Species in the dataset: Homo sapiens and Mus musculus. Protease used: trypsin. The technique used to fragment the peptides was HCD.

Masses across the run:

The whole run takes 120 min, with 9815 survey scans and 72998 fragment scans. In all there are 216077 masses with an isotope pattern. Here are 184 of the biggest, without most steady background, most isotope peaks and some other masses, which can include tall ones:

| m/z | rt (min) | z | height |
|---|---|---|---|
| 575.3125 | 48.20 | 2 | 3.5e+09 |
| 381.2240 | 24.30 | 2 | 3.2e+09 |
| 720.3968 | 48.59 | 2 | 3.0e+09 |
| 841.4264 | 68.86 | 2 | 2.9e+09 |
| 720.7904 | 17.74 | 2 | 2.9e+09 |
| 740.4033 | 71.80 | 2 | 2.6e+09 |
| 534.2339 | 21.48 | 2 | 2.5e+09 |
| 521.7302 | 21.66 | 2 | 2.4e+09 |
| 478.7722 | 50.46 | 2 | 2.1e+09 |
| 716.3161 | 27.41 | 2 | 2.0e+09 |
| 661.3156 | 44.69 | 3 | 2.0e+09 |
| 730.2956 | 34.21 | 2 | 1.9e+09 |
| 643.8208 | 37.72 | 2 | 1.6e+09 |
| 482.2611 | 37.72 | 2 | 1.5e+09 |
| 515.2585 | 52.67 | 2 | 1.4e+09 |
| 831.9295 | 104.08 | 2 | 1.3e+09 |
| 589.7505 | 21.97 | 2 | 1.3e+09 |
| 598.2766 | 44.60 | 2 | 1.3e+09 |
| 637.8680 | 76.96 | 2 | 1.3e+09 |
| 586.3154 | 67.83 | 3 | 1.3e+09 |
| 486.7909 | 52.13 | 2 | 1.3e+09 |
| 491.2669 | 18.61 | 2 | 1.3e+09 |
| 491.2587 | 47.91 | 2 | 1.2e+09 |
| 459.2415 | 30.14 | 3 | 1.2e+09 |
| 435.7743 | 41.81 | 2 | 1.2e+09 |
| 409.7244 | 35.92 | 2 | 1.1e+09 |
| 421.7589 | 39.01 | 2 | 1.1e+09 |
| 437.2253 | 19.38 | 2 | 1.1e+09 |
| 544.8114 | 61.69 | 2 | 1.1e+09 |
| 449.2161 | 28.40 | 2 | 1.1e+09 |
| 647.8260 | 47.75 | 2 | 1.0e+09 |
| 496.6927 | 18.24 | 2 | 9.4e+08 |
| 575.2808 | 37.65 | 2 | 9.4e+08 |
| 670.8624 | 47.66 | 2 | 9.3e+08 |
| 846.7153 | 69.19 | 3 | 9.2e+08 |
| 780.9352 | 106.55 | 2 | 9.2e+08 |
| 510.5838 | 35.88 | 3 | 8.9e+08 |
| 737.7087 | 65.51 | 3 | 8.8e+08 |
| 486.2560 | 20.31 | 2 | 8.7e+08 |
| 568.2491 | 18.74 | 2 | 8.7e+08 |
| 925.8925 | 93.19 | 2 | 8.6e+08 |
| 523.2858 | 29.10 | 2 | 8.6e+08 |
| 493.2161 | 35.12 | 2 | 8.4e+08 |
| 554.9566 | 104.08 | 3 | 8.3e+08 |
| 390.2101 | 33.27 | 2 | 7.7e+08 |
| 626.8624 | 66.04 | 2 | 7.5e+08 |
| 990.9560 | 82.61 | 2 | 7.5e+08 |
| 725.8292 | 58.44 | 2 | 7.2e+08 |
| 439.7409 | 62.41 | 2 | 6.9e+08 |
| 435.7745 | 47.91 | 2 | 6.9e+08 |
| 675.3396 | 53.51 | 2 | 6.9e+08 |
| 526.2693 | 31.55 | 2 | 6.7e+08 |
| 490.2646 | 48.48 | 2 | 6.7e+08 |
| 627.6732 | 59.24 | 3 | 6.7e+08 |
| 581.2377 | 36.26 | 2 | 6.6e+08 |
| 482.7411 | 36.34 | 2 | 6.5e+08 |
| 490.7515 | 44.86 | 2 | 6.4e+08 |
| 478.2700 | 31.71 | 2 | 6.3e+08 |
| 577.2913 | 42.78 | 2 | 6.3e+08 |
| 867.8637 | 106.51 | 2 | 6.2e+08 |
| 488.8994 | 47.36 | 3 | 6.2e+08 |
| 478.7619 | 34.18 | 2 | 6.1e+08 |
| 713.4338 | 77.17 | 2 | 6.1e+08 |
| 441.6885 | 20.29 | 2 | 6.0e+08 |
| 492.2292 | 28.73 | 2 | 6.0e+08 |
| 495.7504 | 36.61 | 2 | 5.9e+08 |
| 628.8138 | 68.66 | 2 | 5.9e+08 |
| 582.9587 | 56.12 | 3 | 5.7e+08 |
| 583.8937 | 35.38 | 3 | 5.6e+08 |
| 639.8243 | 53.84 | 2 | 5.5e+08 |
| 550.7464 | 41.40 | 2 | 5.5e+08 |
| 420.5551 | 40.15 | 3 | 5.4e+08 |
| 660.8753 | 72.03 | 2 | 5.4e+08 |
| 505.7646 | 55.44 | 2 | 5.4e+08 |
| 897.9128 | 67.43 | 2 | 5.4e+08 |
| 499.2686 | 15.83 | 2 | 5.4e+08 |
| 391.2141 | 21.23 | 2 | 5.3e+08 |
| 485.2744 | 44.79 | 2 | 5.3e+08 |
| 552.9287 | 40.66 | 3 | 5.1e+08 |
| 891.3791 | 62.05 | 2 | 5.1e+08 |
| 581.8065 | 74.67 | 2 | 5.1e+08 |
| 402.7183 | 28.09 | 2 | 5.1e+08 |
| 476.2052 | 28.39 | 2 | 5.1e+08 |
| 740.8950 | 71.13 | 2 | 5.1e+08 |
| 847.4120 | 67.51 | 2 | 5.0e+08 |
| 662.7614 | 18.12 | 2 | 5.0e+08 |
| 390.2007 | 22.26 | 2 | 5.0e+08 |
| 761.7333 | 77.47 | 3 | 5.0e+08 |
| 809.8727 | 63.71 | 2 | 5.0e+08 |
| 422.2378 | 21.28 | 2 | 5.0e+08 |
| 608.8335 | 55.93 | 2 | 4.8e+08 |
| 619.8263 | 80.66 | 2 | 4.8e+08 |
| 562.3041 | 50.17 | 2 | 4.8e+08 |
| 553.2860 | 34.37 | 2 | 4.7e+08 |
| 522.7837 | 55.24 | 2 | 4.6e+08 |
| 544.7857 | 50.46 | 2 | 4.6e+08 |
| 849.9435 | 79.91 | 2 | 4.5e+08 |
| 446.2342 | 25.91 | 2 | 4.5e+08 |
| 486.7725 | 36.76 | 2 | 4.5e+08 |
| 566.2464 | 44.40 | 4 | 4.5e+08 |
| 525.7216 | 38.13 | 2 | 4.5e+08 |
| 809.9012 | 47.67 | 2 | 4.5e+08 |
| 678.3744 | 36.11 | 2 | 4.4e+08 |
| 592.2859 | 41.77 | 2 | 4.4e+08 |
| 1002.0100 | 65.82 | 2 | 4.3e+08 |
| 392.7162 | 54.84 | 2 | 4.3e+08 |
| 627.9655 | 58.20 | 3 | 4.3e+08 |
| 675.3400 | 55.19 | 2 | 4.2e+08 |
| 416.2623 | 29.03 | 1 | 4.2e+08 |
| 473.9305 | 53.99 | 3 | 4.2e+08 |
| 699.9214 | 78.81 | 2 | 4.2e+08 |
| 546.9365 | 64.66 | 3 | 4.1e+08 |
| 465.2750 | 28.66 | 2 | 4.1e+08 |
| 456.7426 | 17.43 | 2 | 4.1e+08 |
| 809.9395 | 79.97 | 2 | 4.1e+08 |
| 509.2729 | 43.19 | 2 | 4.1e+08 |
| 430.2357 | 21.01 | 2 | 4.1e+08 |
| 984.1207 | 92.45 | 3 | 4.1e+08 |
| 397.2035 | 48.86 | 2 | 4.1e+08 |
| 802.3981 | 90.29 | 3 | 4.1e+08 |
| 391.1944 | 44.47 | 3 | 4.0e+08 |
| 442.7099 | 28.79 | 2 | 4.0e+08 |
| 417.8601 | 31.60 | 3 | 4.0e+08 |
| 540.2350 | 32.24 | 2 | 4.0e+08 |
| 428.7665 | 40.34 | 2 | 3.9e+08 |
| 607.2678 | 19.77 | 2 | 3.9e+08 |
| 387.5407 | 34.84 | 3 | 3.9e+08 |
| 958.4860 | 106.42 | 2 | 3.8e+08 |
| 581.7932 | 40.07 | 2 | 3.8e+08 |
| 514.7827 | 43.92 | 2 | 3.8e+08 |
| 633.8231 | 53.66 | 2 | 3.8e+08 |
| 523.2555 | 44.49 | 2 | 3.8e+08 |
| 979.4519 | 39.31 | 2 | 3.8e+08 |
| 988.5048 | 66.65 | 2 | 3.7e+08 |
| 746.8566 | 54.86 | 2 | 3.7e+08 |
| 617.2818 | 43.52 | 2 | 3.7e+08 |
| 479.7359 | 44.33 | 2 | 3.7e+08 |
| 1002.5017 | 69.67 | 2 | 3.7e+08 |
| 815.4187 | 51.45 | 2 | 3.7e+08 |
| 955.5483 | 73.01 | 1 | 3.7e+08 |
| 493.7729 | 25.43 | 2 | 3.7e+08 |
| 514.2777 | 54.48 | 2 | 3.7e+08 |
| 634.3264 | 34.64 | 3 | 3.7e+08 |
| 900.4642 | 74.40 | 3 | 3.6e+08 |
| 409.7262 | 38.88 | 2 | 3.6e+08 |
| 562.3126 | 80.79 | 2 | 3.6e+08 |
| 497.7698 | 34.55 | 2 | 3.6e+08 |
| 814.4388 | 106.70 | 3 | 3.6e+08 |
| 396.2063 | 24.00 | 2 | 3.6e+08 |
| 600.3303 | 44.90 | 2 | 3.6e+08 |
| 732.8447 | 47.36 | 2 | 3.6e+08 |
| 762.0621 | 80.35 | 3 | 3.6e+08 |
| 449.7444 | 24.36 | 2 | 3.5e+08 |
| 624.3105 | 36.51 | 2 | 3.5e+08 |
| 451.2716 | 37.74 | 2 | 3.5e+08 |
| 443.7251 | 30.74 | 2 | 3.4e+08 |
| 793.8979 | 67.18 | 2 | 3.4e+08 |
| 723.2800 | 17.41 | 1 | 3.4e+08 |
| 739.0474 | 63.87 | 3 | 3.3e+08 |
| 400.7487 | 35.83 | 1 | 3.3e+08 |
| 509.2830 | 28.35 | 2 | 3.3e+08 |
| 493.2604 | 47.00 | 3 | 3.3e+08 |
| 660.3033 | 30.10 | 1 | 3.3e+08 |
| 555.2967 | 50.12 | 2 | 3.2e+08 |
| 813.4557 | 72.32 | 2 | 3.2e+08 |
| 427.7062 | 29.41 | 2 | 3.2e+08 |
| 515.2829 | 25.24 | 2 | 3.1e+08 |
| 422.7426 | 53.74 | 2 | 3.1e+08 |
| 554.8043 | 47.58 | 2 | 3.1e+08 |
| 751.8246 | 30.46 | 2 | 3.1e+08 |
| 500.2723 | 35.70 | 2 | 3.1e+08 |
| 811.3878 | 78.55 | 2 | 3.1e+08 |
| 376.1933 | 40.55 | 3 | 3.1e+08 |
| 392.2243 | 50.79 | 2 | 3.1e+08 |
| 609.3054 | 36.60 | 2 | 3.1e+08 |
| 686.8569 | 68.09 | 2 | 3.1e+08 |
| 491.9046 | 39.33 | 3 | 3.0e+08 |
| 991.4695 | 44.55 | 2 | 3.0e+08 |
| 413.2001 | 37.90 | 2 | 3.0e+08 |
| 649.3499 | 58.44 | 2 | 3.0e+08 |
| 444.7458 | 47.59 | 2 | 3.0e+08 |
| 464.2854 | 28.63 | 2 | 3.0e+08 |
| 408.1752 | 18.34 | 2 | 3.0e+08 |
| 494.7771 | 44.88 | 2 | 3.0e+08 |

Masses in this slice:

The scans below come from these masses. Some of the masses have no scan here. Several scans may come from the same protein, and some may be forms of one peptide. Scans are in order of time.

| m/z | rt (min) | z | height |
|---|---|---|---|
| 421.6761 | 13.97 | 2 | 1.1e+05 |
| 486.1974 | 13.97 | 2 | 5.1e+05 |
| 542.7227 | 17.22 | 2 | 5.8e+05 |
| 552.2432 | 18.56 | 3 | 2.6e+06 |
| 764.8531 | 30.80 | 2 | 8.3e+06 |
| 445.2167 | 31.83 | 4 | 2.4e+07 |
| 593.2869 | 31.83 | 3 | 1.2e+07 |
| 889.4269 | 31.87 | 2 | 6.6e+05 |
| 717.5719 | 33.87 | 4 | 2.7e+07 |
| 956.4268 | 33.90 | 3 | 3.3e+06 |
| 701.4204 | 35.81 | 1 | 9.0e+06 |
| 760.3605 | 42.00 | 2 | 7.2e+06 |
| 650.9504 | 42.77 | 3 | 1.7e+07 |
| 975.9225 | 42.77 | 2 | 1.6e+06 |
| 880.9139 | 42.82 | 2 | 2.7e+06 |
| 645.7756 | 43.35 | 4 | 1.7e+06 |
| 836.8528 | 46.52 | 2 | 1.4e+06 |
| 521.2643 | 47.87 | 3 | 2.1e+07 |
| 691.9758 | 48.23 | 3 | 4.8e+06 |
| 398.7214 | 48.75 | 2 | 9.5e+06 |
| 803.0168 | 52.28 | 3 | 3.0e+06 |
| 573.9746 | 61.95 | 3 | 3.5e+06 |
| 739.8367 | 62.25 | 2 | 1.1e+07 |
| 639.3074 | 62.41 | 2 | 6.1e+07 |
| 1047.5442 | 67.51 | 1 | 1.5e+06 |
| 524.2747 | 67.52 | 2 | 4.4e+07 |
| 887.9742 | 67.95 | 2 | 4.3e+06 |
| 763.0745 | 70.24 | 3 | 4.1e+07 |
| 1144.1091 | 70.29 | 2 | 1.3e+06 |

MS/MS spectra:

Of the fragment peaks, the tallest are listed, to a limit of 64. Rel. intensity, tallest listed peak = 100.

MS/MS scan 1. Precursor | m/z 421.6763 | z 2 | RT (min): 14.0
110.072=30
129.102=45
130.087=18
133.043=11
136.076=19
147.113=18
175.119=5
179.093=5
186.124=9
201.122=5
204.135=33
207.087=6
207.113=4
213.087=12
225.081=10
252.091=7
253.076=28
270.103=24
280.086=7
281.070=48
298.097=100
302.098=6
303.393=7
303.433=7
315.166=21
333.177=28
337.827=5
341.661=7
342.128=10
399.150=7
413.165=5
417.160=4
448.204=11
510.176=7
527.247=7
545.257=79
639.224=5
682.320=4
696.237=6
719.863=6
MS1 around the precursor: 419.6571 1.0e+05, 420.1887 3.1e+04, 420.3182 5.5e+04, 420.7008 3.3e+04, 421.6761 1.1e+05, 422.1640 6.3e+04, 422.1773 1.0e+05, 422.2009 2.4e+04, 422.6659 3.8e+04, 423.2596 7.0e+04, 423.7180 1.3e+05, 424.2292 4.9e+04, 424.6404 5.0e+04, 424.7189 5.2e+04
Peak assignments: 147.11: y1, 204.14: y2, 333.18: y3, 448.20: y4, 545.26: y5, 682.32: y6, 341.66: y6 2+, 298.10: b2, 510.18: b4, 639.22: b5, 696.24: b6, 129.10: y1-H2O, 130.09: y1-NH3, 186.12: y2-H2O, 315.17: y3-H2O, 527.25: y5-H2O, 280.09: b2-H2O, 133.04: a1, 270.10: a2, 413.17: precursor-NH3 2+, 213.09: int(PD), 302.10: int(DEG), 342.13: int(PDE), 399.15: int(PDEG), 110.07: imm. H
Rank 1: C[Carbamidomethyl]HPDEGK (0.99)
From: Mucin-2 (Muc2, Q80Z19, Mus musculus)

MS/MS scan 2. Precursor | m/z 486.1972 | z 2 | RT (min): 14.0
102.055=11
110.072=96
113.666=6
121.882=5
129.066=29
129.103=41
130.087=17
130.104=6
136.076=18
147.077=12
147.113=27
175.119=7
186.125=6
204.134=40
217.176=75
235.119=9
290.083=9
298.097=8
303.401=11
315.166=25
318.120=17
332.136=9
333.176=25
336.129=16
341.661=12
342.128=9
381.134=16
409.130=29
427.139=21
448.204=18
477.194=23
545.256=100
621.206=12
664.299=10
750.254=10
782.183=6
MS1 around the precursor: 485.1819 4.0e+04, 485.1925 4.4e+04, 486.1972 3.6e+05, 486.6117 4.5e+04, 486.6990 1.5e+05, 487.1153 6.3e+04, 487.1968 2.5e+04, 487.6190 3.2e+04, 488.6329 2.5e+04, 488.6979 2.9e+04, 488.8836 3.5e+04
Against scan 1, this peptide measures about 129.04 Da heavier. The two peak together, so the shorter may have broken off the longer in the ion source. The peaks in common include scan 1's y1, y2, y3, y4, y5 and y6 2+. Moved by the same mass: that scan's b2 to 427.14 (b3 here).
Peak assignments: 147.11: y1, 204.13: y2, 333.18: y3, 448.20: y4, 545.26: y5, 341.66: y6 2+, 290.08: b2, 427.14: b3, 129.10: y1-H2O, 130.09: y1-NH3, 186.13: y2-H2O, 315.17: y3-H2O, 664.30: y6-H2O, 409.13: b3-H2O, 621.21: b5-H2O, 750.25: b6-H2O, 102.06: a1, 477.19: precursor-H2O 2+, 235.12: int(HP), 298.10: int(C[Carbamidomethyl]H), 342.13: int(PDE), 110.07: imm. H, 130.10: y1-H2O isotope
Rank 1: EC[Carbamidomethyl]HPDEGK (0.99)
From: Mucin-2 (Muc2, Q80Z19, Mus musculus)

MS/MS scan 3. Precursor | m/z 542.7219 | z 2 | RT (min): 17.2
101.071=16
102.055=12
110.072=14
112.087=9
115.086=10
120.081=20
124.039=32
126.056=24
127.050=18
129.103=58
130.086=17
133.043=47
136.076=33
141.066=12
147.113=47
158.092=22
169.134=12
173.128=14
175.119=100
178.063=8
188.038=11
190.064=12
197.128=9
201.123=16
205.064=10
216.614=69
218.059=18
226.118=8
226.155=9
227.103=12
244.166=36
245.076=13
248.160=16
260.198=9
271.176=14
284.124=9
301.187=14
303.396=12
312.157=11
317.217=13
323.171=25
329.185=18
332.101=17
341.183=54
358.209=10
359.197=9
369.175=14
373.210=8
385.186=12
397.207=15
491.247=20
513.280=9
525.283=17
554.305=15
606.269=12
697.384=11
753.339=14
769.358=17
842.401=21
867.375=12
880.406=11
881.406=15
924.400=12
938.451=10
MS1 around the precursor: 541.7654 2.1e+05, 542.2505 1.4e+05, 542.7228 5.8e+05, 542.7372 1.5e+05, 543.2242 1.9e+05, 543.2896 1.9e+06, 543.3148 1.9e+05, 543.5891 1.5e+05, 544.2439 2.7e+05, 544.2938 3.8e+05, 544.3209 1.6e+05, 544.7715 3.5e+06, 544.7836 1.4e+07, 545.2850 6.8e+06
Peak assignments: 147.11: y1, 248.16: y2, 491.25: y4, 606.27: y5, 753.34: y6, 867.38: y7, 924.40: y8, 218.06: b2, 332.10: b3, 129.10: y1-H2O, 130.09: y1-NH3, 358.21: y3-H2O, 359.20: y3-NH3, 133.04: a1, 190.06: a2, 101.07: imm. Q, 120.08: imm. F
Rank 1: C[Carbamidomethyl]GNFDDQTK (0.99)
From: Mucin-2 (Muc2, Q80Z19, Mus musculus)

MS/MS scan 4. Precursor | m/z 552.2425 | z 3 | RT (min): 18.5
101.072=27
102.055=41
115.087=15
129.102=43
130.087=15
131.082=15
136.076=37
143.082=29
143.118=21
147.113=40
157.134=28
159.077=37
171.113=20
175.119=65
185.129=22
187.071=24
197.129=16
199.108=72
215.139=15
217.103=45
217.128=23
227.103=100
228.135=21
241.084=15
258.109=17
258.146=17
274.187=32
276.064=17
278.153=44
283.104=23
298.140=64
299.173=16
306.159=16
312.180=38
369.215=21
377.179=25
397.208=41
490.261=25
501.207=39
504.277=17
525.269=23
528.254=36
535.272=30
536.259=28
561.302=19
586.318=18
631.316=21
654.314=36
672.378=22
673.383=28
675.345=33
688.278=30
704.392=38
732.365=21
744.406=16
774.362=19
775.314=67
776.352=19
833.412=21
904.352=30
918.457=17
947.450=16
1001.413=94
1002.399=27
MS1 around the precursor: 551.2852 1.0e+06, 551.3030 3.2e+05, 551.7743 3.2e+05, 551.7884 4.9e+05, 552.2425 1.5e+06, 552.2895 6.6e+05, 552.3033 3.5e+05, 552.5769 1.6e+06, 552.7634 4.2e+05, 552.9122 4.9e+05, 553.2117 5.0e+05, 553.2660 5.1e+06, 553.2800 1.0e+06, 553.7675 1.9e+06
Peak assignments: 175.12: y1, 312.18: y2, 528.25: y4, 688.28: y5, 775.31: y6, 904.35: y7, 1001.41: y8, 501.21: y8 2+, 227.10: b2, 298.14: b3, 397.21: b4, 525.27: b5, 654.31: b6, 199.11: a2, 369.22: a4, 299.17: int(AVQ), 101.07: imm. Q, 102.06: imm. E
Rank 1: PEAVQEPESC[Carbamidomethyl]SEHR (0.99)
From: Mucin-2 (Muc2, Q80Z19, Mus musculus)

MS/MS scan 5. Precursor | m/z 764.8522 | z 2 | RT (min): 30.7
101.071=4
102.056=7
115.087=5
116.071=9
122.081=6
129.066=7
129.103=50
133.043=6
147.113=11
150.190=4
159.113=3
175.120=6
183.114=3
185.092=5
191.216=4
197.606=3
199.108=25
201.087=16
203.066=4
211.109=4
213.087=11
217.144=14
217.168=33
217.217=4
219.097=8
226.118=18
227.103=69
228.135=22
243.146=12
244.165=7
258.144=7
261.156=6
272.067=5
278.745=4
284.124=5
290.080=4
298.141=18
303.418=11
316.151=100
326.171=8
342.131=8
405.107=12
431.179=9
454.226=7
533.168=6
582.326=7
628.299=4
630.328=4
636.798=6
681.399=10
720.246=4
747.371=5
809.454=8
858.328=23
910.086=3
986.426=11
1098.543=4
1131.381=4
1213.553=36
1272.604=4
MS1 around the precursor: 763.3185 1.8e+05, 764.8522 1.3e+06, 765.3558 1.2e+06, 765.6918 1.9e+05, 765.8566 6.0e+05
Peak assignments: 219.10: y2, 316.15: y3, 431.18: y4, 720.25: y6, 228.14: b2, 582.33: b5, 681.40: b6, 809.45: b7, 1213.55: b10, 201.09: y2-H2O, 298.14: y3-H2O, 211.11: b2-NH3, 326.17: int(PEV), 342.13: int(EDP), 405.11: int(C[Carbamidomethyl]ED), 533.17: int(QC[Carbamidomethyl]ED), 101.07: imm. Q, 102.06: imm. E, 133.04: imm. C(cam)
Rank 1: INKPEVQC[Carbamidomethyl]EDPEA (0.99)
From: Mucin-2 (Muc2, Q80Z19, Mus musculus)

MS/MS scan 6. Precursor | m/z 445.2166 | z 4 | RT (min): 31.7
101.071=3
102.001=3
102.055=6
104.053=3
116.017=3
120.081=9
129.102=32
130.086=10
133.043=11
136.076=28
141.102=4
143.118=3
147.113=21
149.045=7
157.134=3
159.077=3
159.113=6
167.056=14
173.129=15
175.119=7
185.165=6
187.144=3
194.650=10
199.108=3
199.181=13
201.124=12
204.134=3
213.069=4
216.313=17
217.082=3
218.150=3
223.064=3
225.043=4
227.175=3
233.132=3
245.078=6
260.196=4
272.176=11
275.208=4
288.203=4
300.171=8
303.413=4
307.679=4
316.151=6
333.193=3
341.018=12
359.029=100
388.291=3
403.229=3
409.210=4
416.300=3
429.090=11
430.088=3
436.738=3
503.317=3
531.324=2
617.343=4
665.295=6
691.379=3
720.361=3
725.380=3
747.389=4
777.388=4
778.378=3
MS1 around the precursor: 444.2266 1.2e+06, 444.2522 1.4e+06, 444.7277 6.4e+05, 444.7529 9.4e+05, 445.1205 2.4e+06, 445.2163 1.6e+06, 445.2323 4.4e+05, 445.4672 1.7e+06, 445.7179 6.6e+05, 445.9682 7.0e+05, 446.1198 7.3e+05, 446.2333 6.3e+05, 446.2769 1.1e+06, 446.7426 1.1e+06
Peak assignments: 147.11: y1, 275.21: y2, 388.29: y3, 194.65: y3 2+, 503.32: y4, 747.39: y6, 129.10: y1-H2O, 130.09: y1-NH3, 307.68: y5-H2O 2+, 133.04: a1, 102.06: imm. E, 136.08: imm. Y
Rank 1: C[Carbamidomethyl]PEDRPIYDEDLKK (0.90)
From: Mucin-2 (Muc2, Q80Z19, Mus musculus)

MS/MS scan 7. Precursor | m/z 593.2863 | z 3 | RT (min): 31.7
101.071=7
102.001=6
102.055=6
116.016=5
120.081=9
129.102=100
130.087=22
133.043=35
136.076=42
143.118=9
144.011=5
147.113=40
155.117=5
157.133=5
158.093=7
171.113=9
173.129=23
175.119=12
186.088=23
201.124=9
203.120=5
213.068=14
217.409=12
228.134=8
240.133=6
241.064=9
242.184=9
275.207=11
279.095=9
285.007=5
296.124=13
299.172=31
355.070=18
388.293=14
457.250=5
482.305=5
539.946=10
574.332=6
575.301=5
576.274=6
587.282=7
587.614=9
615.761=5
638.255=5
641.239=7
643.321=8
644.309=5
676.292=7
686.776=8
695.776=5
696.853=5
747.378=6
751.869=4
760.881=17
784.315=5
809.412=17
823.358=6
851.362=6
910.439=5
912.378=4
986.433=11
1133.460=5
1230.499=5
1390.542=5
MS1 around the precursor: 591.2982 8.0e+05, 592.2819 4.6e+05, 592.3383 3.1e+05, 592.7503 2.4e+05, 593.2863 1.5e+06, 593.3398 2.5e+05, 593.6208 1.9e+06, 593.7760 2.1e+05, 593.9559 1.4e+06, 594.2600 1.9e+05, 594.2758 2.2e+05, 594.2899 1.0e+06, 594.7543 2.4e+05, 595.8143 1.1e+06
Same neutral mass as scan 6, at another charge and at about the same time. Shared peaks include scan 6's y1, y2, y3 and y6.
Peak assignments: 147.11: y1, 275.21: y2, 388.29: y3, 747.38: y6, 910.44: y7, 760.88: y12 2+, 809.41: y13 2+, 1390.54: b11, 695.78: b11 2+, 129.10: y1-H2O, 130.09: y1-NH3, 751.87: y12-H2O 2+, 641.24: b5-NH3, 851.36: b7-NH3, 686.78: b11-H2O 2+, 133.04: a1, 587.28: precursor-H2O 3+, 587.61: precursor-NH3 3+, 102.06: imm. E, 136.08: imm. Y
Rank 1: C[Carbamidomethyl]PEDRPIYDEDLKK (0.99)
From: Mucin-2 (Muc2, Q80Z19, Mus musculus)

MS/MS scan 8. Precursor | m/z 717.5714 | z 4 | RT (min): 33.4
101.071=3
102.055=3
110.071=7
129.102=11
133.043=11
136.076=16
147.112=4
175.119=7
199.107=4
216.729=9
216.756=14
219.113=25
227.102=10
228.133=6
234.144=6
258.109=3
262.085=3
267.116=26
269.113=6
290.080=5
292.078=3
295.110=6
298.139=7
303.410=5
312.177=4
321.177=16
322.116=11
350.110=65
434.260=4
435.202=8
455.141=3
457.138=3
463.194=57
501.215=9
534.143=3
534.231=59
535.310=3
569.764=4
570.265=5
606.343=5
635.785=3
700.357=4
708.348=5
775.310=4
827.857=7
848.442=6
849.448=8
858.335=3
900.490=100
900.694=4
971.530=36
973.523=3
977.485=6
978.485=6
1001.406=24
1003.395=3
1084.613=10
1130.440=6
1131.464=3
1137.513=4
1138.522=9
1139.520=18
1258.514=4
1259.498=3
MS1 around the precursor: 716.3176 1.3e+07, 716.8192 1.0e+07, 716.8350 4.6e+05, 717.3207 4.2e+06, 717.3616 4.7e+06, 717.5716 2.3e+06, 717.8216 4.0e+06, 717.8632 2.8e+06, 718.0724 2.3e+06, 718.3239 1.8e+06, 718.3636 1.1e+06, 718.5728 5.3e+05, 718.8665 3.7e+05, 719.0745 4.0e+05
Against scan 4, the neutral mass is about 1212.55 Da heavier. The peaks in common include scan 4's y1, y2, y6 and y8.
Peak assignments: 175.12: y1, 312.18: y2, 775.31: y6, 1001.41: y8, 1130.44: y9, 1258.51: y10, 827.86: y14 2+, 228.13: b2, 101.07: imm. Q, 102.06: imm. E, 110.07: imm. H, 133.04: imm. C(cam)
Rank 1: INKPEVQC[Carbamidomethyl]EDPEAVQEPESC[Carbamidomethyl]SEHR (0.90)
From: Mucin-2 (Muc2, Q80Z19, Mus musculus)
Probable co-eluting peptide: YMC[Carbamidomethyl]ENQATISSK (2+), giving 147.11: y1, 234.14: y2, 295.11: b2, 321.18: y3, 434.26: y4, 455.14: b3, 535.31: y5, 606.34: y6, 848.44: y8, 977.49: y9, 1137.51: y10

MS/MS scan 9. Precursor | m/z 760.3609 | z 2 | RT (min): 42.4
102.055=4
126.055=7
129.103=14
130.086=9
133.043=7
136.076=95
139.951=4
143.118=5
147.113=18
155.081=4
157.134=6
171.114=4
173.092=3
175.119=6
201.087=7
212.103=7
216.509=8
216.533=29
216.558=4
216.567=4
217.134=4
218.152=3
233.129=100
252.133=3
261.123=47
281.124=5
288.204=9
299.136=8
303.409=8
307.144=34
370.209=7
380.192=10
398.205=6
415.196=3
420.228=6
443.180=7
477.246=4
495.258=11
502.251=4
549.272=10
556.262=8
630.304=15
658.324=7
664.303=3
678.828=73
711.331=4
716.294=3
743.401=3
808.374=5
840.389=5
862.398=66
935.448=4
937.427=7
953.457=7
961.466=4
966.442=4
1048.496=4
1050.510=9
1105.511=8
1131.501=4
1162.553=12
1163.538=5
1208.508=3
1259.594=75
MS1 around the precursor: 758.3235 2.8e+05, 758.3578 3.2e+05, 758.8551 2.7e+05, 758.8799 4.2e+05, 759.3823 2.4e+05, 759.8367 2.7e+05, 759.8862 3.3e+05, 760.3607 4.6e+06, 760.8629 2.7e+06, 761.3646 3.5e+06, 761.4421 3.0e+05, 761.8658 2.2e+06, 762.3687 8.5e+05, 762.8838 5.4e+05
Peak assignments: 147.11: y1, 307.14: y2, 420.23: y3, 549.27: y4, 664.30: y5, 862.40: y7, 961.47: y8, 1048.50: y9, 1105.51: y10, 1162.55: y11, 1259.59: y12, 630.30: y12 2+, 678.83: y13 2+, 261.12: b2, 415.20: b4, 658.32: b7, 129.10: y1-H2O, 130.09: y1-NH3, 233.13: a2, 155.08: int(PG), 212.10: int(PGG), 252.13: int(PPG), 299.14: int(PGGS), 398.21: int(PGGSV), 443.18: int(PTDE), 495.26: int(PPGGSV), 556.26: int(PTDEI), 716.29: int(PTDEIC[Carbamidomethyl]), 102.06: imm. E, 133.04: imm. C(cam), 136.08: imm. Y
Rank 1: YPPGGSVPTDEIC[Carbamidomethyl]K (0.99)
From: Mucin-2 (Muc2, Q80Z19, Mus musculus)

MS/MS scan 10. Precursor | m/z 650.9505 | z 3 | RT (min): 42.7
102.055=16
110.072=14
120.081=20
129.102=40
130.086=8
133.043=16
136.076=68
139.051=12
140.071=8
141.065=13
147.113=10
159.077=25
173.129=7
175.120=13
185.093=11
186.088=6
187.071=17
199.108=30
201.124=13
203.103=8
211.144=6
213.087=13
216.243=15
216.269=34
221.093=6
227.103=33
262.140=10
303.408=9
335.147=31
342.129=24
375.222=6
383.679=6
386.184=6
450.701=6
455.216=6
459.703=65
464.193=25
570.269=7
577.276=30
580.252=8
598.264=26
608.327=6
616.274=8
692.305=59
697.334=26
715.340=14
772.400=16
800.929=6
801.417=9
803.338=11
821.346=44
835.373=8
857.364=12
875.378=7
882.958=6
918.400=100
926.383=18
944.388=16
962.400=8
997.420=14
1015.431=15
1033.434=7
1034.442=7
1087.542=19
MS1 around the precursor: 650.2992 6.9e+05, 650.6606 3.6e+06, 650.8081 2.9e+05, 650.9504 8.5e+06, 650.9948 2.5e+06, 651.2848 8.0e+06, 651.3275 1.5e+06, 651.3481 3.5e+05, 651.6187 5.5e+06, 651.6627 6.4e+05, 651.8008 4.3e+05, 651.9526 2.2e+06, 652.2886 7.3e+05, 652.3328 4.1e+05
Peak assignments: 175.12: y1, 335.15: y2, 464.19: y3, 577.28: y4, 692.31: y5, 821.35: y6, 918.40: y7, 459.70: y7 2+, 616.27: b5, 715.34: b6, 875.38: b7, 962.40: b8, 1033.43: b9, 803.34: y6-H2O, 450.70: y7-H2O 2+, 213.09: b2-H2O, 598.26: b5-H2O, 697.33: b6-H2O, 857.36: b7-H2O, 944.39: b8-H2O, 1015.43: b9-H2O, 102.06: a1, 203.10: a2, 141.07: int(SA-H2O), 159.08: int(SA), 199.11: int(PE-CO), 227.10: int(PE), 342.13: int(PED), 386.18: int(FTH), 455.22: int(PEDI), 110.07: imm. H, 120.08: imm. F, 133.04: imm. C(cam), 1034.44: b9 isotope
Rank 1: ETFTHVC[Carbamidomethyl]SAPEDIEC[Carbamidomethyl]R (0.99)
From: Mucin-2 (Muc2, Q80Z19, Mus musculus)

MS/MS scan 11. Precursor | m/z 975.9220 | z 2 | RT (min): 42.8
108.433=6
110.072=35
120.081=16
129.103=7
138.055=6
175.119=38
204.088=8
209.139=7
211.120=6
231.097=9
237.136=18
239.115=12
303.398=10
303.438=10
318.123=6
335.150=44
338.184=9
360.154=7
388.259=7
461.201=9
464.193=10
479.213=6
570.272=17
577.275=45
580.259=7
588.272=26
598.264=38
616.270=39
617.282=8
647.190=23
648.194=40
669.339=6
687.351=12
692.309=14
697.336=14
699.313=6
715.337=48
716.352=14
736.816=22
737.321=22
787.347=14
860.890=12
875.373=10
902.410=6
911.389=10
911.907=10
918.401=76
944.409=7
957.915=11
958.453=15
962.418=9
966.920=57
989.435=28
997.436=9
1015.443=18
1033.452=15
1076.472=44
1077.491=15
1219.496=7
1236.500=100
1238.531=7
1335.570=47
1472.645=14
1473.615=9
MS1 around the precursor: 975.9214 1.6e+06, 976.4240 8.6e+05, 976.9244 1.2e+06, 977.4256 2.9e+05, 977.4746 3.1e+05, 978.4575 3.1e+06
Same neutral mass as scan 10, in a different charge state and at about the same time. Shared peaks include scan 10's b8, b9, y1, y2, y3, y4, y5 and y7.
Peak assignments: 175.12: y1, 335.15: y2, 464.19: y3, 577.28: y4, 692.31: y5, 918.40: y7, 989.44: y8, 1076.47: y9, 1236.50: y10, 1335.57: y11, 1472.65: y12, 736.82: y12 2+, 787.35: y13 2+, 860.89: y14 2+, 911.39: y15 2+, 231.10: b2, 479.21: b4, 616.27: b5, 715.34: b6, 875.37: b7, 962.42: b8, 1033.45: b9, 318.12: y2-NH3, 902.41: y15-H2O 2+, 360.15: b3-H2O, 461.20: b4-H2O, 598.26: b5-H2O, 697.34: b6-H2O, 944.41: b8-H2O, 1015.44: b9-H2O, 687.35: a6, 966.92: precursor-H2O 2+, 209.14: int(HV-CO), 211.12: int(TH-CO), 237.14: int(HV), 239.12: int(TH), 338.18: int(THV), 110.07: imm. H, 120.08: imm. F, 737.32: y12 2+ isotope
Rank 1: ETFTHVC[Carbamidomethyl]SAPEDIEC[Carbamidomethyl]R (0.99)
From: Mucin-2 (Muc2, Q80Z19, Mus musculus)

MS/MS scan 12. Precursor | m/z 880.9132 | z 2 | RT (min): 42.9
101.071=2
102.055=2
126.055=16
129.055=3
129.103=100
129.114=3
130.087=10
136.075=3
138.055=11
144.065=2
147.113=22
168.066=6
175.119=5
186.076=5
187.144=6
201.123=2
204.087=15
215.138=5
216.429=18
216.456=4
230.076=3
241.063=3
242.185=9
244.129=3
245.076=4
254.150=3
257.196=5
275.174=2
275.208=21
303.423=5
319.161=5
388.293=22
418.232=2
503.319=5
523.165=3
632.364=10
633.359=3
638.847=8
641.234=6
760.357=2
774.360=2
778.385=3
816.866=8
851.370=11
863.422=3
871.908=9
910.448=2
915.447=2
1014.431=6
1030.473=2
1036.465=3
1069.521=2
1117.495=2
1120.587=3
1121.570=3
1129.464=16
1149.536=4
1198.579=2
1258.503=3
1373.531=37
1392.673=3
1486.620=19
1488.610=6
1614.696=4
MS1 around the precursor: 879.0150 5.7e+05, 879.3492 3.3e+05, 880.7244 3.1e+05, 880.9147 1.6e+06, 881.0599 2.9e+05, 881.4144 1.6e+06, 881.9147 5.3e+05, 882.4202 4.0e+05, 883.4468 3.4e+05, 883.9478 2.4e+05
Relative to scan 7, this peptide measures about 17.03 Da lighter. The peaks in common include scan 7's y1, y2, y3 and y7. Moved by the same mass: scan 7's b11 to 1373.53.
Peak assignments: 147.11: y1, 275.21: y2, 388.29: y3, 503.32: y4, 632.36: y5, 910.45: y7, 1120.59: y9, 638.85: y10 2+, 241.06: b2, 641.23: b5, 851.37: b7, 1014.43: b8, 1129.46: b9, 1258.50: b10, 1373.53: b11, 1486.62: b12, 1614.70: b13, 129.10: y1-H2O, 130.09: y1-NH3, 257.20: y2-H2O, 871.91: precursor-H2O 2+, 242.19: int(LK), 245.08: int(ED), 523.17: int(YDED), 102.06: imm. E, 129.11: imm. R, 136.08: imm. Y
Rank 1: C[Pyro-carbamidomethyl]PEDRPIYDEDLKK (0.75)
From: Mucin-2 (Muc2, Q80Z19, Mus musculus), if the peptide is right

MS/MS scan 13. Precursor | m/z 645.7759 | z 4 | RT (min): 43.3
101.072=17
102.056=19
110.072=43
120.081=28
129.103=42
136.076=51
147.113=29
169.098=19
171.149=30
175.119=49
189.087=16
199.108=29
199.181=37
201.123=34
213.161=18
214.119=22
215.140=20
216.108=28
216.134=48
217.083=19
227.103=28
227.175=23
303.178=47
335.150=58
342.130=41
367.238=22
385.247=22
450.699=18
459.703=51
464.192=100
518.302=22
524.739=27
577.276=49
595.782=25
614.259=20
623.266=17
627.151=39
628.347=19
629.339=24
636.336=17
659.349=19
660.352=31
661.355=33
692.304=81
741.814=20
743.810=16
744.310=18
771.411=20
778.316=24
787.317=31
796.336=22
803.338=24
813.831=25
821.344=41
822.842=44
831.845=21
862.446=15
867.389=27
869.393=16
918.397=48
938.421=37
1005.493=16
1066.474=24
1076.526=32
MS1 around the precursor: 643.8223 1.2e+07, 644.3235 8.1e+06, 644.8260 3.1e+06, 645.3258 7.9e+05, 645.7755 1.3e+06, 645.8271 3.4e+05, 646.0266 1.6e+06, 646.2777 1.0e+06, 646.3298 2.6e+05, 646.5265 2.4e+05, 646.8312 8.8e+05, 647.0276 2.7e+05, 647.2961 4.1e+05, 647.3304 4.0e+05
Against scan 10, the neutral mass is about 629.24 Da heavier. Recurring here: scan 10's y1, y2, y3, y4, y5, y6, y7 and y7 2+.
Peak assignments: 175.12: y1, 335.15: y2, 464.19: y3, 577.28: y4, 692.30: y5, 821.34: y6, 918.40: y7, 459.70: y7 2+, 623.27: b11 2+, 831.85: b15 2+, 803.34: y6-H2O, 450.70: y7-H2O 2+, 614.26: b11-H2O 2+, 743.81: b13-H2O 2+, 787.32: b14-H2O 2+, 822.84: b15-H2O 2+, 102.06: a1, 217.08: a2, 169.10: int(AP), 199.11: int(PE-CO), 227.10: int(PE), 342.13: int(PED), 110.07: imm. H, 120.08: imm. F, 744.31: b13-H2O 2+ isotope
Rank 1: EN[Deamidated]GGDRETFTHVC[Carbamidomethyl]SAPEDIEC[Carbamidomethyl]R (0.80)
From: Mucin-2 (Muc2, Q80Z19, Mus musculus), if the peptide is right

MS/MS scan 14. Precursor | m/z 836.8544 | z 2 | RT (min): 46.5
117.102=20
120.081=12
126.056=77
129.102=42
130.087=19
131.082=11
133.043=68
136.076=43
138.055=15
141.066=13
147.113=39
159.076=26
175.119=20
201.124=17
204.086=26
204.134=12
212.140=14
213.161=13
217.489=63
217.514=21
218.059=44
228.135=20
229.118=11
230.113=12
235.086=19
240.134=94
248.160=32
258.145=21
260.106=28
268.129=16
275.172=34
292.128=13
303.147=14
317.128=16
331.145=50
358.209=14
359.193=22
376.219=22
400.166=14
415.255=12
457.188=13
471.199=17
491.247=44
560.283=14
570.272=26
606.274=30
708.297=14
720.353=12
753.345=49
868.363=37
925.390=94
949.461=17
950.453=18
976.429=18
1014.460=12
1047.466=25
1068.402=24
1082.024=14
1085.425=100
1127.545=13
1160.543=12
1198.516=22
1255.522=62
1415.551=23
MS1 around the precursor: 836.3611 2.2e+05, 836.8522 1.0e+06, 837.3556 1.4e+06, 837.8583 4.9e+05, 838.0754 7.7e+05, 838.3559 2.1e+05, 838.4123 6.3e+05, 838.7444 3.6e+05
Relative to scan 3, the neutral mass is about 588.27 Da heavier. Recurring here: that scan's y1, y2, y4, y5 and y6.
Peak assignments: 147.11: y1, 248.16: y2, 376.22: y3, 491.25: y4, 606.27: y5, 753.35: y6, 868.36: y7, 925.39: y8, 1085.43: y9, 1198.52: y10, 1255.52: y11, 1415.55: y12, 159.08: b2, 258.15: b3, 129.10: y1-H2O, 130.09: y1-NH3, 358.21: y3-H2O, 359.19: y3-NH3, 1068.40: y9-NH3, 141.07: b2-H2O, 240.13: b3-H2O, 400.17: b4-H2O, 457.19: b5-H2O, 570.27: b6-H2O, 131.08: a2, 201.12: int(TV), 218.06: int(C[Carbamidomethyl]G), 230.11: int(QT), 260.11: int(VC[Carbamidomethyl]), 317.13: int(VC[Carbamidomethyl]G), 331.15: int(C[Carbamidomethyl]GL), 120.08: imm. F, 133.04: imm. C(cam)
Rank 1: GTVC[Carbamidomethyl]GLC[Carbamidomethyl]GN[Deamidated]FDDQTK (0.98)
From: Mucin-2 (Muc2, Q80Z19, Mus musculus)

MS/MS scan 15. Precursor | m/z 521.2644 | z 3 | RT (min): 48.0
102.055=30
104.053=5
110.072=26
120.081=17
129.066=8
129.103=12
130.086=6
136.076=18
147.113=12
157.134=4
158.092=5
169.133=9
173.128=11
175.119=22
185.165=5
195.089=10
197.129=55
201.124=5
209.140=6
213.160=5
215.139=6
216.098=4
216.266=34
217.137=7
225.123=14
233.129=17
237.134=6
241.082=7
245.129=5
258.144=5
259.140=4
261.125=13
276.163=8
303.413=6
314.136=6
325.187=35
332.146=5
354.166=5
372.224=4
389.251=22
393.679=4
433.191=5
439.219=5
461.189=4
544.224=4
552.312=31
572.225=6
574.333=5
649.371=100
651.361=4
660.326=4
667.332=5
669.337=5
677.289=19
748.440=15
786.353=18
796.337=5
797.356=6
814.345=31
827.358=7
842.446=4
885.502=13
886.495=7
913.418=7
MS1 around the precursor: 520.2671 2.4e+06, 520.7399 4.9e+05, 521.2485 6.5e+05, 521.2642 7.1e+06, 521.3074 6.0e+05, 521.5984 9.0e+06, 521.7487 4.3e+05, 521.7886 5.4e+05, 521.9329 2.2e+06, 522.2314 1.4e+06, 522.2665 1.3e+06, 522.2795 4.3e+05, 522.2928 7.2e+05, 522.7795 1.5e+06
Peak assignments: 175.12: y1, 276.16: y2, 389.25: y3, 552.31: y4, 649.37: y5, 325.19: y5 2+, 748.44: y6, 885.50: y7, 669.34: y11 2+, 225.12: b2, 354.17: b3, 677.29: b6, 814.35: b7, 913.42: b8, 158.09: y1-NH3, 259.14: y2-NH3, 372.22: y3-NH3, 660.33: y11-H2O 2+, 796.34: b7-H2O, 197.13: a2, 786.35: a7, 195.09: int(GH), 209.14: int(HV-CO), 215.14: int(IT), 233.13: int(PY-CO), 237.13: int(HV), 261.13: int(PY), 332.15: int(GHH), 461.19: int(EGHH), 102.06: imm. E, 110.07: imm. H, 136.08: imm. Y
Rank 1: [Gln->pyro-Glu]-QLEEGHHVPYITR (0.99)
From: Mucin-2 (Muc2, Q80Z19, Mus musculus)

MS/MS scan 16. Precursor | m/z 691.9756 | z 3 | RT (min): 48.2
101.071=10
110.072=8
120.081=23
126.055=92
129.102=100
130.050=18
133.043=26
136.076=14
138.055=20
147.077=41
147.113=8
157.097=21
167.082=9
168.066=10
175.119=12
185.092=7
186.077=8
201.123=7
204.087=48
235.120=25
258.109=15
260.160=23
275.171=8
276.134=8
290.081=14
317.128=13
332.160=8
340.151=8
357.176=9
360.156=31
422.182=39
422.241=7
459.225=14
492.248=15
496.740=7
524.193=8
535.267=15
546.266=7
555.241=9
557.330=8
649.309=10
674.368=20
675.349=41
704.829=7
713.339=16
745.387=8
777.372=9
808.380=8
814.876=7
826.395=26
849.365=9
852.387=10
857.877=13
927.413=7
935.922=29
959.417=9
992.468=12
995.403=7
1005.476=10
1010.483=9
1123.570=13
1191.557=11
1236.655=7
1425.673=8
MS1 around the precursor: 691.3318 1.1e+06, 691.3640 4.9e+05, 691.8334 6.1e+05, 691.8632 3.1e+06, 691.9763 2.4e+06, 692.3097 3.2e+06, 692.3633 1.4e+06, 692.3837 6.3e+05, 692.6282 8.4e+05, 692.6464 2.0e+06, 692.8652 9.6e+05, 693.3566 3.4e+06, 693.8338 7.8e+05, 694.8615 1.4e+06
Peak assignments: no ion series assigned
Rank 1: not identified

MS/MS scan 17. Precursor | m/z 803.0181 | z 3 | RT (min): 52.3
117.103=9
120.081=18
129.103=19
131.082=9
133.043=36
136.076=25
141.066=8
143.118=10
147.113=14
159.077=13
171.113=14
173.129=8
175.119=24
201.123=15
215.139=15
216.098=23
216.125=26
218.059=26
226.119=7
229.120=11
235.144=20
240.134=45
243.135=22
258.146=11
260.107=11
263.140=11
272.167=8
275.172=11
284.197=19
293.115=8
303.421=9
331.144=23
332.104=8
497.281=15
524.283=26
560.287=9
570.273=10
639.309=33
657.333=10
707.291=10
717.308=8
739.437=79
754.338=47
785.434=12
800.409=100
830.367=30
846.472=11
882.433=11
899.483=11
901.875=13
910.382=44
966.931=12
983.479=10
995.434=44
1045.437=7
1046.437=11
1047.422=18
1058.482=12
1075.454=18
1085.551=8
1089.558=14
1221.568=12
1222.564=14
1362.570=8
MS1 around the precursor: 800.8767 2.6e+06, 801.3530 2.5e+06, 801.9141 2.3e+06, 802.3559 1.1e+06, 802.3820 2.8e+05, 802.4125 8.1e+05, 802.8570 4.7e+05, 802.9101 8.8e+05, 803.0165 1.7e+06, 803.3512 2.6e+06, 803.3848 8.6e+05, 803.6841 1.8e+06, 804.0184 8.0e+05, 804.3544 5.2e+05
Peak assignments: 175.12: y1, 524.28: y4, 639.31: y5, 754.34: y6, 882.43: y7, 983.48: y8, 830.37: y14 2+, 910.38: y15 2+, 966.93: y16 2+, 995.43: y17 2+, 1075.45: y18 2+, 717.31: y18 3+, 159.08: b2, 258.15: b3, 901.88: y15-NH3 2+, 141.07: b2-H2O, 240.13: b3-H2O, 570.27: b6-H2O, 131.08: a2, 331.14: int(C[Carbamidomethyl]GL), 332.10: int(C[Carbamidomethyl]GN), 120.08: imm. F, 133.04: imm. C(cam)
Rank 1: GTVC[Carbamidomethyl]GLC[Carbamidomethyl]GNFDDQTKN[Deamidated]DFTTR (0.99)
From: Mucin-2 (Muc2, Q80Z19, Mus musculus)

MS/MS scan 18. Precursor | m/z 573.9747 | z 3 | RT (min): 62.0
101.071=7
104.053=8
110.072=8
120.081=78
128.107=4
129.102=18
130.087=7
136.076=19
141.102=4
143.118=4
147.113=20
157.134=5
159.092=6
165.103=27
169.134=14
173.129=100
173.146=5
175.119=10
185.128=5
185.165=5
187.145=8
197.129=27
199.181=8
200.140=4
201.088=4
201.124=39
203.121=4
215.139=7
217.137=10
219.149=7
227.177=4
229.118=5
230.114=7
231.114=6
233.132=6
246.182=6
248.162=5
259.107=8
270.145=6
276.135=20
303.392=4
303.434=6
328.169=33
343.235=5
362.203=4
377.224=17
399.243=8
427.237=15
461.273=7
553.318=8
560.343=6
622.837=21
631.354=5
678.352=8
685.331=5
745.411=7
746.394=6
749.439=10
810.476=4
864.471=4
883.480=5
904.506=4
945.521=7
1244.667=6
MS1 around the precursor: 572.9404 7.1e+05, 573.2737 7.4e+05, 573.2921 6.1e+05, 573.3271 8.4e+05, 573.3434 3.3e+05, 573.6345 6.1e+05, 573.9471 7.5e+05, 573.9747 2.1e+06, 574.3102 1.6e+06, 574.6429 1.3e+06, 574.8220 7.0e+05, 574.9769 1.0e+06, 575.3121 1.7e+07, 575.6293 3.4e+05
Peak assignments: 147.11: y1, 248.16: y2, 362.20: y3, 461.27: y4, 560.34: y5, 1244.67: y11, 622.84: y11 2+, 201.12: b2, 129.10: y1-H2O, 130.09: y1-NH3, 678.35: y12-NH3 2+, 173.13: a2, 276.14: int(FQ), 685.33: int(PSSYHI), 101.07: imm. Q, 110.07: imm. H, 120.08: imm. F, 136.08: imm. Y
Rank 1: SIFQPSSYHIVVNTK (0.99)
From: Mucin-2 (Muc2, Q80Z19, Mus musculus)

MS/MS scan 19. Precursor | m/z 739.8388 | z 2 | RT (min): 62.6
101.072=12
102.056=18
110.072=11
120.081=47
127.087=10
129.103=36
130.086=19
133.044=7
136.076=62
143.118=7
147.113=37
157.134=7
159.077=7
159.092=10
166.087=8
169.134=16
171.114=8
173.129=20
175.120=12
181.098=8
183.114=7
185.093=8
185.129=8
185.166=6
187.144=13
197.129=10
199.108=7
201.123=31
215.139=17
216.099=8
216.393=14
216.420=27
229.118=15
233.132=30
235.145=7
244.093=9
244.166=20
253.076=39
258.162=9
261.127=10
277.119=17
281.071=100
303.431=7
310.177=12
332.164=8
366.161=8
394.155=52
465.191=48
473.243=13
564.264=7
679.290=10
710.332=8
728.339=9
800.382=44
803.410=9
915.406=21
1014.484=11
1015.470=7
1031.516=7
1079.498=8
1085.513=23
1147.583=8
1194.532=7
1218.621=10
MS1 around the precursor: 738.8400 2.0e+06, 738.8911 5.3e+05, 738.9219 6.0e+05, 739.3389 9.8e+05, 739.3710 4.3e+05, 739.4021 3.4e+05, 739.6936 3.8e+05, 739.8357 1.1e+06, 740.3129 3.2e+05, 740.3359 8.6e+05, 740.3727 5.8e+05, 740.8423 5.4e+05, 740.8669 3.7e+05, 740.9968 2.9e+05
Peak assignments: 147.11: y1, 310.18: y2, 473.24: y3, 800.38: y6, 915.41: y7, 1014.48: y8, 1085.51: y9, 281.07: b2, 394.16: b3, 465.19: b4, 564.26: b5, 679.29: b6, 129.10: y1-H2O, 130.09: y1-NH3, 253.08: a2, 366.16: a3, 143.12: int(AV-CO), 157.13: int(LA-CO), 171.11: int(AV), 181.10: int(PT-H2O), 185.13: int(LA), 199.11: int(PT), 102.06: imm. E, 110.07: imm. H, 136.08: imm. Y
Rank 1: C[Pyro-carbamidomethyl]HLAVDPTEYYK (0.75)
From: Mucin-2 (Muc2, Q80Z19, Mus musculus), if the peptide is right

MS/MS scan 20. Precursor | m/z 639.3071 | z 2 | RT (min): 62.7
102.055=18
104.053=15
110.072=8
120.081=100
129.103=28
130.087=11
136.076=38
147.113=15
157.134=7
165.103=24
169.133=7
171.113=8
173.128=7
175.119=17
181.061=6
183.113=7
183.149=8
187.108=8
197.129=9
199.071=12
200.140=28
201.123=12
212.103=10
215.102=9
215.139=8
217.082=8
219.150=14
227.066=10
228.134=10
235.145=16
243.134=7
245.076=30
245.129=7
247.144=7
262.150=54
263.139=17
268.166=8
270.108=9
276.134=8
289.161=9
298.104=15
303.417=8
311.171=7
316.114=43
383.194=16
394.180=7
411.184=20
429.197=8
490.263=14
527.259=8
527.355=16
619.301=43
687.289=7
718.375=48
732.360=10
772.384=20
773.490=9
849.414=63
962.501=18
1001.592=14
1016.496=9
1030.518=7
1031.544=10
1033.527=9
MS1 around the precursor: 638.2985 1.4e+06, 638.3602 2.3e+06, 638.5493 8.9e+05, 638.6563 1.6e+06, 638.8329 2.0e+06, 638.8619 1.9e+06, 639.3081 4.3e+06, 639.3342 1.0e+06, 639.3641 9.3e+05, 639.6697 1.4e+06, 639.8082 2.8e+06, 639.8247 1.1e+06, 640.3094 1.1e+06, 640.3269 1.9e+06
Peak assignments: 175.12: y1, 262.15: y2, 490.26: y4, 619.30: y5, 718.38: y6, 849.41: y7, 962.50: y8, 1033.53: y9, 245.08: b2, 316.11: b3, 429.20: b4, 245.13: y2-NH3, 1016.50: y9-NH3, 227.07: b2-H2O, 298.10: b3-H2O, 411.18: b4-H2O, 102.06: a1, 217.08: a2, 215.14: int(EL-CO), 243.13: int(EL), 104.05: imm. M
Rank 1: EDALMVELDSR (0.99)
From: Mucin-2 (Muc2, Q80Z19, Mus musculus)

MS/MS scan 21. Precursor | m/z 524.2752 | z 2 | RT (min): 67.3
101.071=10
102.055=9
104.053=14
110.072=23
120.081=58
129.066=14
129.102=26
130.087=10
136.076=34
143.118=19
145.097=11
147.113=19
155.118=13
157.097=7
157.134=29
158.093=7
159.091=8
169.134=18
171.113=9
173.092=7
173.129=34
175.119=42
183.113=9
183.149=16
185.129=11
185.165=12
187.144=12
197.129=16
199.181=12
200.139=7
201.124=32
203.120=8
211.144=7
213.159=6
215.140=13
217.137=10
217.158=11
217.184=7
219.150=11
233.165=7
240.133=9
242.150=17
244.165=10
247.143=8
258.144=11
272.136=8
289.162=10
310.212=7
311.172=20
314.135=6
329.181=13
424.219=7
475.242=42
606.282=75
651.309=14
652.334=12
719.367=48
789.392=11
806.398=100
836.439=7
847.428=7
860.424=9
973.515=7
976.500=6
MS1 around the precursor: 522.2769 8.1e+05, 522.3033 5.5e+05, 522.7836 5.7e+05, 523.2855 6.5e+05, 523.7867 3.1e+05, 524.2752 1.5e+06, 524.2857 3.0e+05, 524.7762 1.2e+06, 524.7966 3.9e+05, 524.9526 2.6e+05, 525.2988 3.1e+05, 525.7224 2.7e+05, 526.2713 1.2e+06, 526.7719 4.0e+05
Peak assignments: 175.12: y1, 289.16: y2, 475.24: y3, 606.28: y4, 719.37: y5, 806.40: y6, 976.50: y8, 129.07: b2, 242.15: b3, 329.18: b4, 158.09: y1-NH3, 272.14: y2-NH3, 311.17: b4-H2O, 101.07: a2, 240.13: int(GLS-H2O), 258.14: int(GLS), 104.05: imm. M, 159.09: imm. W
Rank 1: AGLSLMWNR (0.99)
From: Mucin-2 (Muc2, Q80Z19, Mus musculus)

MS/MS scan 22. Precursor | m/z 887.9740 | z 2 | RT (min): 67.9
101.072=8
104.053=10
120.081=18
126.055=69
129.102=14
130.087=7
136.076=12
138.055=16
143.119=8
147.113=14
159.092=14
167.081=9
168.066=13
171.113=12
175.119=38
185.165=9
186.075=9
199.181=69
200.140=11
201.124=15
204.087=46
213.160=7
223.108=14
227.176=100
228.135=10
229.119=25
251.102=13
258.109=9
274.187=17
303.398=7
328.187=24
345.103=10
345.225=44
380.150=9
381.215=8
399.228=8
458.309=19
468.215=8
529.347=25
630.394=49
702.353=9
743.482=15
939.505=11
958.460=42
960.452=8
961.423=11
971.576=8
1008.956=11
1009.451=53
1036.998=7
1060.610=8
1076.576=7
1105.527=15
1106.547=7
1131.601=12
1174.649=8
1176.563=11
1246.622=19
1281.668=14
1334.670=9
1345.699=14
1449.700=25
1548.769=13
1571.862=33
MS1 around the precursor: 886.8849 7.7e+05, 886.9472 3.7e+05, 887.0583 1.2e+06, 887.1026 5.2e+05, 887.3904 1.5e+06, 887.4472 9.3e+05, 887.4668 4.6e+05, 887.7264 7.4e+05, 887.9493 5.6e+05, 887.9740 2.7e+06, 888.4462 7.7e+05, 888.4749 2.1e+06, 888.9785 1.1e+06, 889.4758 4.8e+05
Peak assignments: 175.12: y1, 274.19: y2, 345.23: y3, 458.31: y4, 529.35: y5, 630.39: y6, 743.48: y7, 1060.61: y8, 1174.65: y9, 1334.67: y10, 1449.70: y11, 1548.77: y12, 227.18: b2, 199.18: a2, 328.19: int(LVD)
Rank 1: ILVDC[Carbamidomethyl]NN[HexNAc]LTALAVR (0.80); ILVDC[Carbamidomethyl]N[HexNAc]NLTALAVR (0.10)
The doubt is over which residue is modified.
From: Mucin-2 (Muc2, Q80Z19, Mus musculus)

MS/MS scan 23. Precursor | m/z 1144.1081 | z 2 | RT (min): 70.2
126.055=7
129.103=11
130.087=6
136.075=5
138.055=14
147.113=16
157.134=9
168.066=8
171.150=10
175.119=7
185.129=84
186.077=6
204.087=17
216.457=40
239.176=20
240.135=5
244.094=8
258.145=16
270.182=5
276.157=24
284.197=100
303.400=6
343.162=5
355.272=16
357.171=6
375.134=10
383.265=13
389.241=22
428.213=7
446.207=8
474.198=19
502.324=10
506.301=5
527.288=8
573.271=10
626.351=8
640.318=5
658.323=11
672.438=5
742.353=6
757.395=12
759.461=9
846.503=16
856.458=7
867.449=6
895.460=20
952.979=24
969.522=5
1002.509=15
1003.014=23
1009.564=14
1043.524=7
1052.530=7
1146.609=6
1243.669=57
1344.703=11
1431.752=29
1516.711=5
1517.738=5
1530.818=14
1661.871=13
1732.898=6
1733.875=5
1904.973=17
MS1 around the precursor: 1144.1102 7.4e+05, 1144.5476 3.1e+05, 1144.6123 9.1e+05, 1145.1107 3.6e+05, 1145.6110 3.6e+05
Peak assignments: 147.11: y1, 276.16: y2, 389.24: y3, 502.32: y4, 672.44: y6, 759.46: y7, 846.50: y8, 1009.56: y9, 1146.61: y10, 1243.67: y11, 1344.70: y12, 1431.75: y13, 1530.82: y14, 1661.87: y15, 1732.90: y16, 895.46: y17 2+, 1904.97: y18, 952.98: y18 2+, 1002.51: y19 2+, 185.13: b2, 284.20: b3, 383.27: b4, 626.35: b7, 757.40: b8, 856.46: b9, 129.10: y1-H2O, 130.09: y1-NH3, 258.15: y2-H2O, 1043.52: y20-NH3 2+, 157.13: a2, 355.27: a4, 244.09: int(N[Deamidated]GA), 270.18: int(AVV), 343.16: int(VN[Deamidated]GA), 375.13: int(N[Deamidated]GAM), 136.08: imm. Y, 1003.01: y19 2+ isotope
Rank 1: LAVVN[Deamidated]GAMVSTPHYSSGLLIEK (0.98)
From: Mucin-2 (Muc2, Q80Z19, Mus musculus)

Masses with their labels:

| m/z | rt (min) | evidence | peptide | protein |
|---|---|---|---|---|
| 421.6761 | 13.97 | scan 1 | C[Carbamidomethyl]HPDEGK | Muc2 |
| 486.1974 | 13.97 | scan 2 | EC[Carbamidomethyl]HPDEGK | Muc2 |
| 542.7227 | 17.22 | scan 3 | C[Carbamidomethyl]GNFDDQTK | Muc2 |
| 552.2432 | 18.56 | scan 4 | PEAVQEPESC[Carbamidomethyl]SEHR | Muc2 |
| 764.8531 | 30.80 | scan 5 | INKPEVQC[Carbamidomethyl]EDPEA | Muc2 |
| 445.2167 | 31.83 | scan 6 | C[Carbamidomethyl]PEDRPIYDEDLKK | Muc2 |
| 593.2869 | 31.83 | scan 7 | C[Carbamidomethyl]PEDRPIYDEDLKK | Muc2 |
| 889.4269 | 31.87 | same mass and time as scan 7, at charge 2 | C[Carbamidomethyl]PEDRPIYDEDLKK | Muc2 |
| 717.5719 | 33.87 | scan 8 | INKPEVQC[Carbamidomethyl]EDPEAVQEPESC[Carbamidomethyl]SEHR | Muc2 |
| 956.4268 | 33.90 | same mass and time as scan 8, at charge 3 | INKPEVQC[Carbamidomethyl]EDPEAVQEPESC[Carbamidomethyl]SEHR | Muc2 |
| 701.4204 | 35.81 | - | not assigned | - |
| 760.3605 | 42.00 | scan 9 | YPPGGSVPTDEIC[Carbamidomethyl]K | Muc2 |
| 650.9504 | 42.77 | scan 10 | ETFTHVC[Carbamidomethyl]SAPEDIEC[Carbamidomethyl]R | Muc2 |
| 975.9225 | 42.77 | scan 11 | ETFTHVC[Carbamidomethyl]SAPEDIEC[Carbamidomethyl]R | Muc2 |
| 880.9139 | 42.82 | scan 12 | C[Pyro-carbamidomethyl]PEDRPIYDEDLKK (uncertain) | Muc2, if the peptide is right |
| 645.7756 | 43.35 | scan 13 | EN[Deamidated]GGDRETFTHVC[Carbamidomethyl]SAPEDIEC[Carbamidomethyl]R (uncertain) | Muc2, if the peptide is right |
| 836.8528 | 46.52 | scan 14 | GTVC[Carbamidomethyl]GLC[Carbamidomethyl]GN[Deamidated]FDDQTK | Muc2 |
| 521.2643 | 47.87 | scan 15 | [Gln->pyro-Glu]-QLEEGHHVPYITR | Muc2 |
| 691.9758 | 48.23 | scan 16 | not assigned | - |
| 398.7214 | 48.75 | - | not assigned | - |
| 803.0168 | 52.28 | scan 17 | GTVC[Carbamidomethyl]GLC[Carbamidomethyl]GNFDDQTKN[Deamidated]DFTTR | Muc2 |
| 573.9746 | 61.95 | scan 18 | SIFQPSSYHIVVNTK | Muc2 |
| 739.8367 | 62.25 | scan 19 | C[Pyro-carbamidomethyl]HLAVDPTEYYK (uncertain) | Muc2, if the peptide is right |
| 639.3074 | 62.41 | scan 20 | EDALMVELDSR | Muc2 |
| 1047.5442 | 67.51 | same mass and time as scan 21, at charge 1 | AGLSLMWNR | Muc2 |
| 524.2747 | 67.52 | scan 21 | AGLSLMWNR | Muc2 |
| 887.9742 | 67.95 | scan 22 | ILVDC[Carbamidomethyl]NN[HexNAc]LTALAVR (site uncertain) | Muc2 |
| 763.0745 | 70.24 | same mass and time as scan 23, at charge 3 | LAVVN[Deamidated]GAMVSTPHYSSGLLIEK | Muc2 |
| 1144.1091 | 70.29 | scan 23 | LAVVN[Deamidated]GAMVSTPHYSSGLLIEK | Muc2 |

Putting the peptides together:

- Scans 1, 2, 3, 4, 5, 6, 7, 8, 9, 10, 11, 14, 15, 17, 18, 20, 21, 22 and 23: 17 peptides of Mucin-2 (Muc2, Q80Z19, Mus musculus). These scans cover residues 106-127, 138-157, 197-220, 481-495, 762-775, 938-950, 984-1004, 1165-1178, 1194-1207, 1218-1225 and 1318-1333 of its 4576 residues. Scans 12, 13 and 19 may belong here too.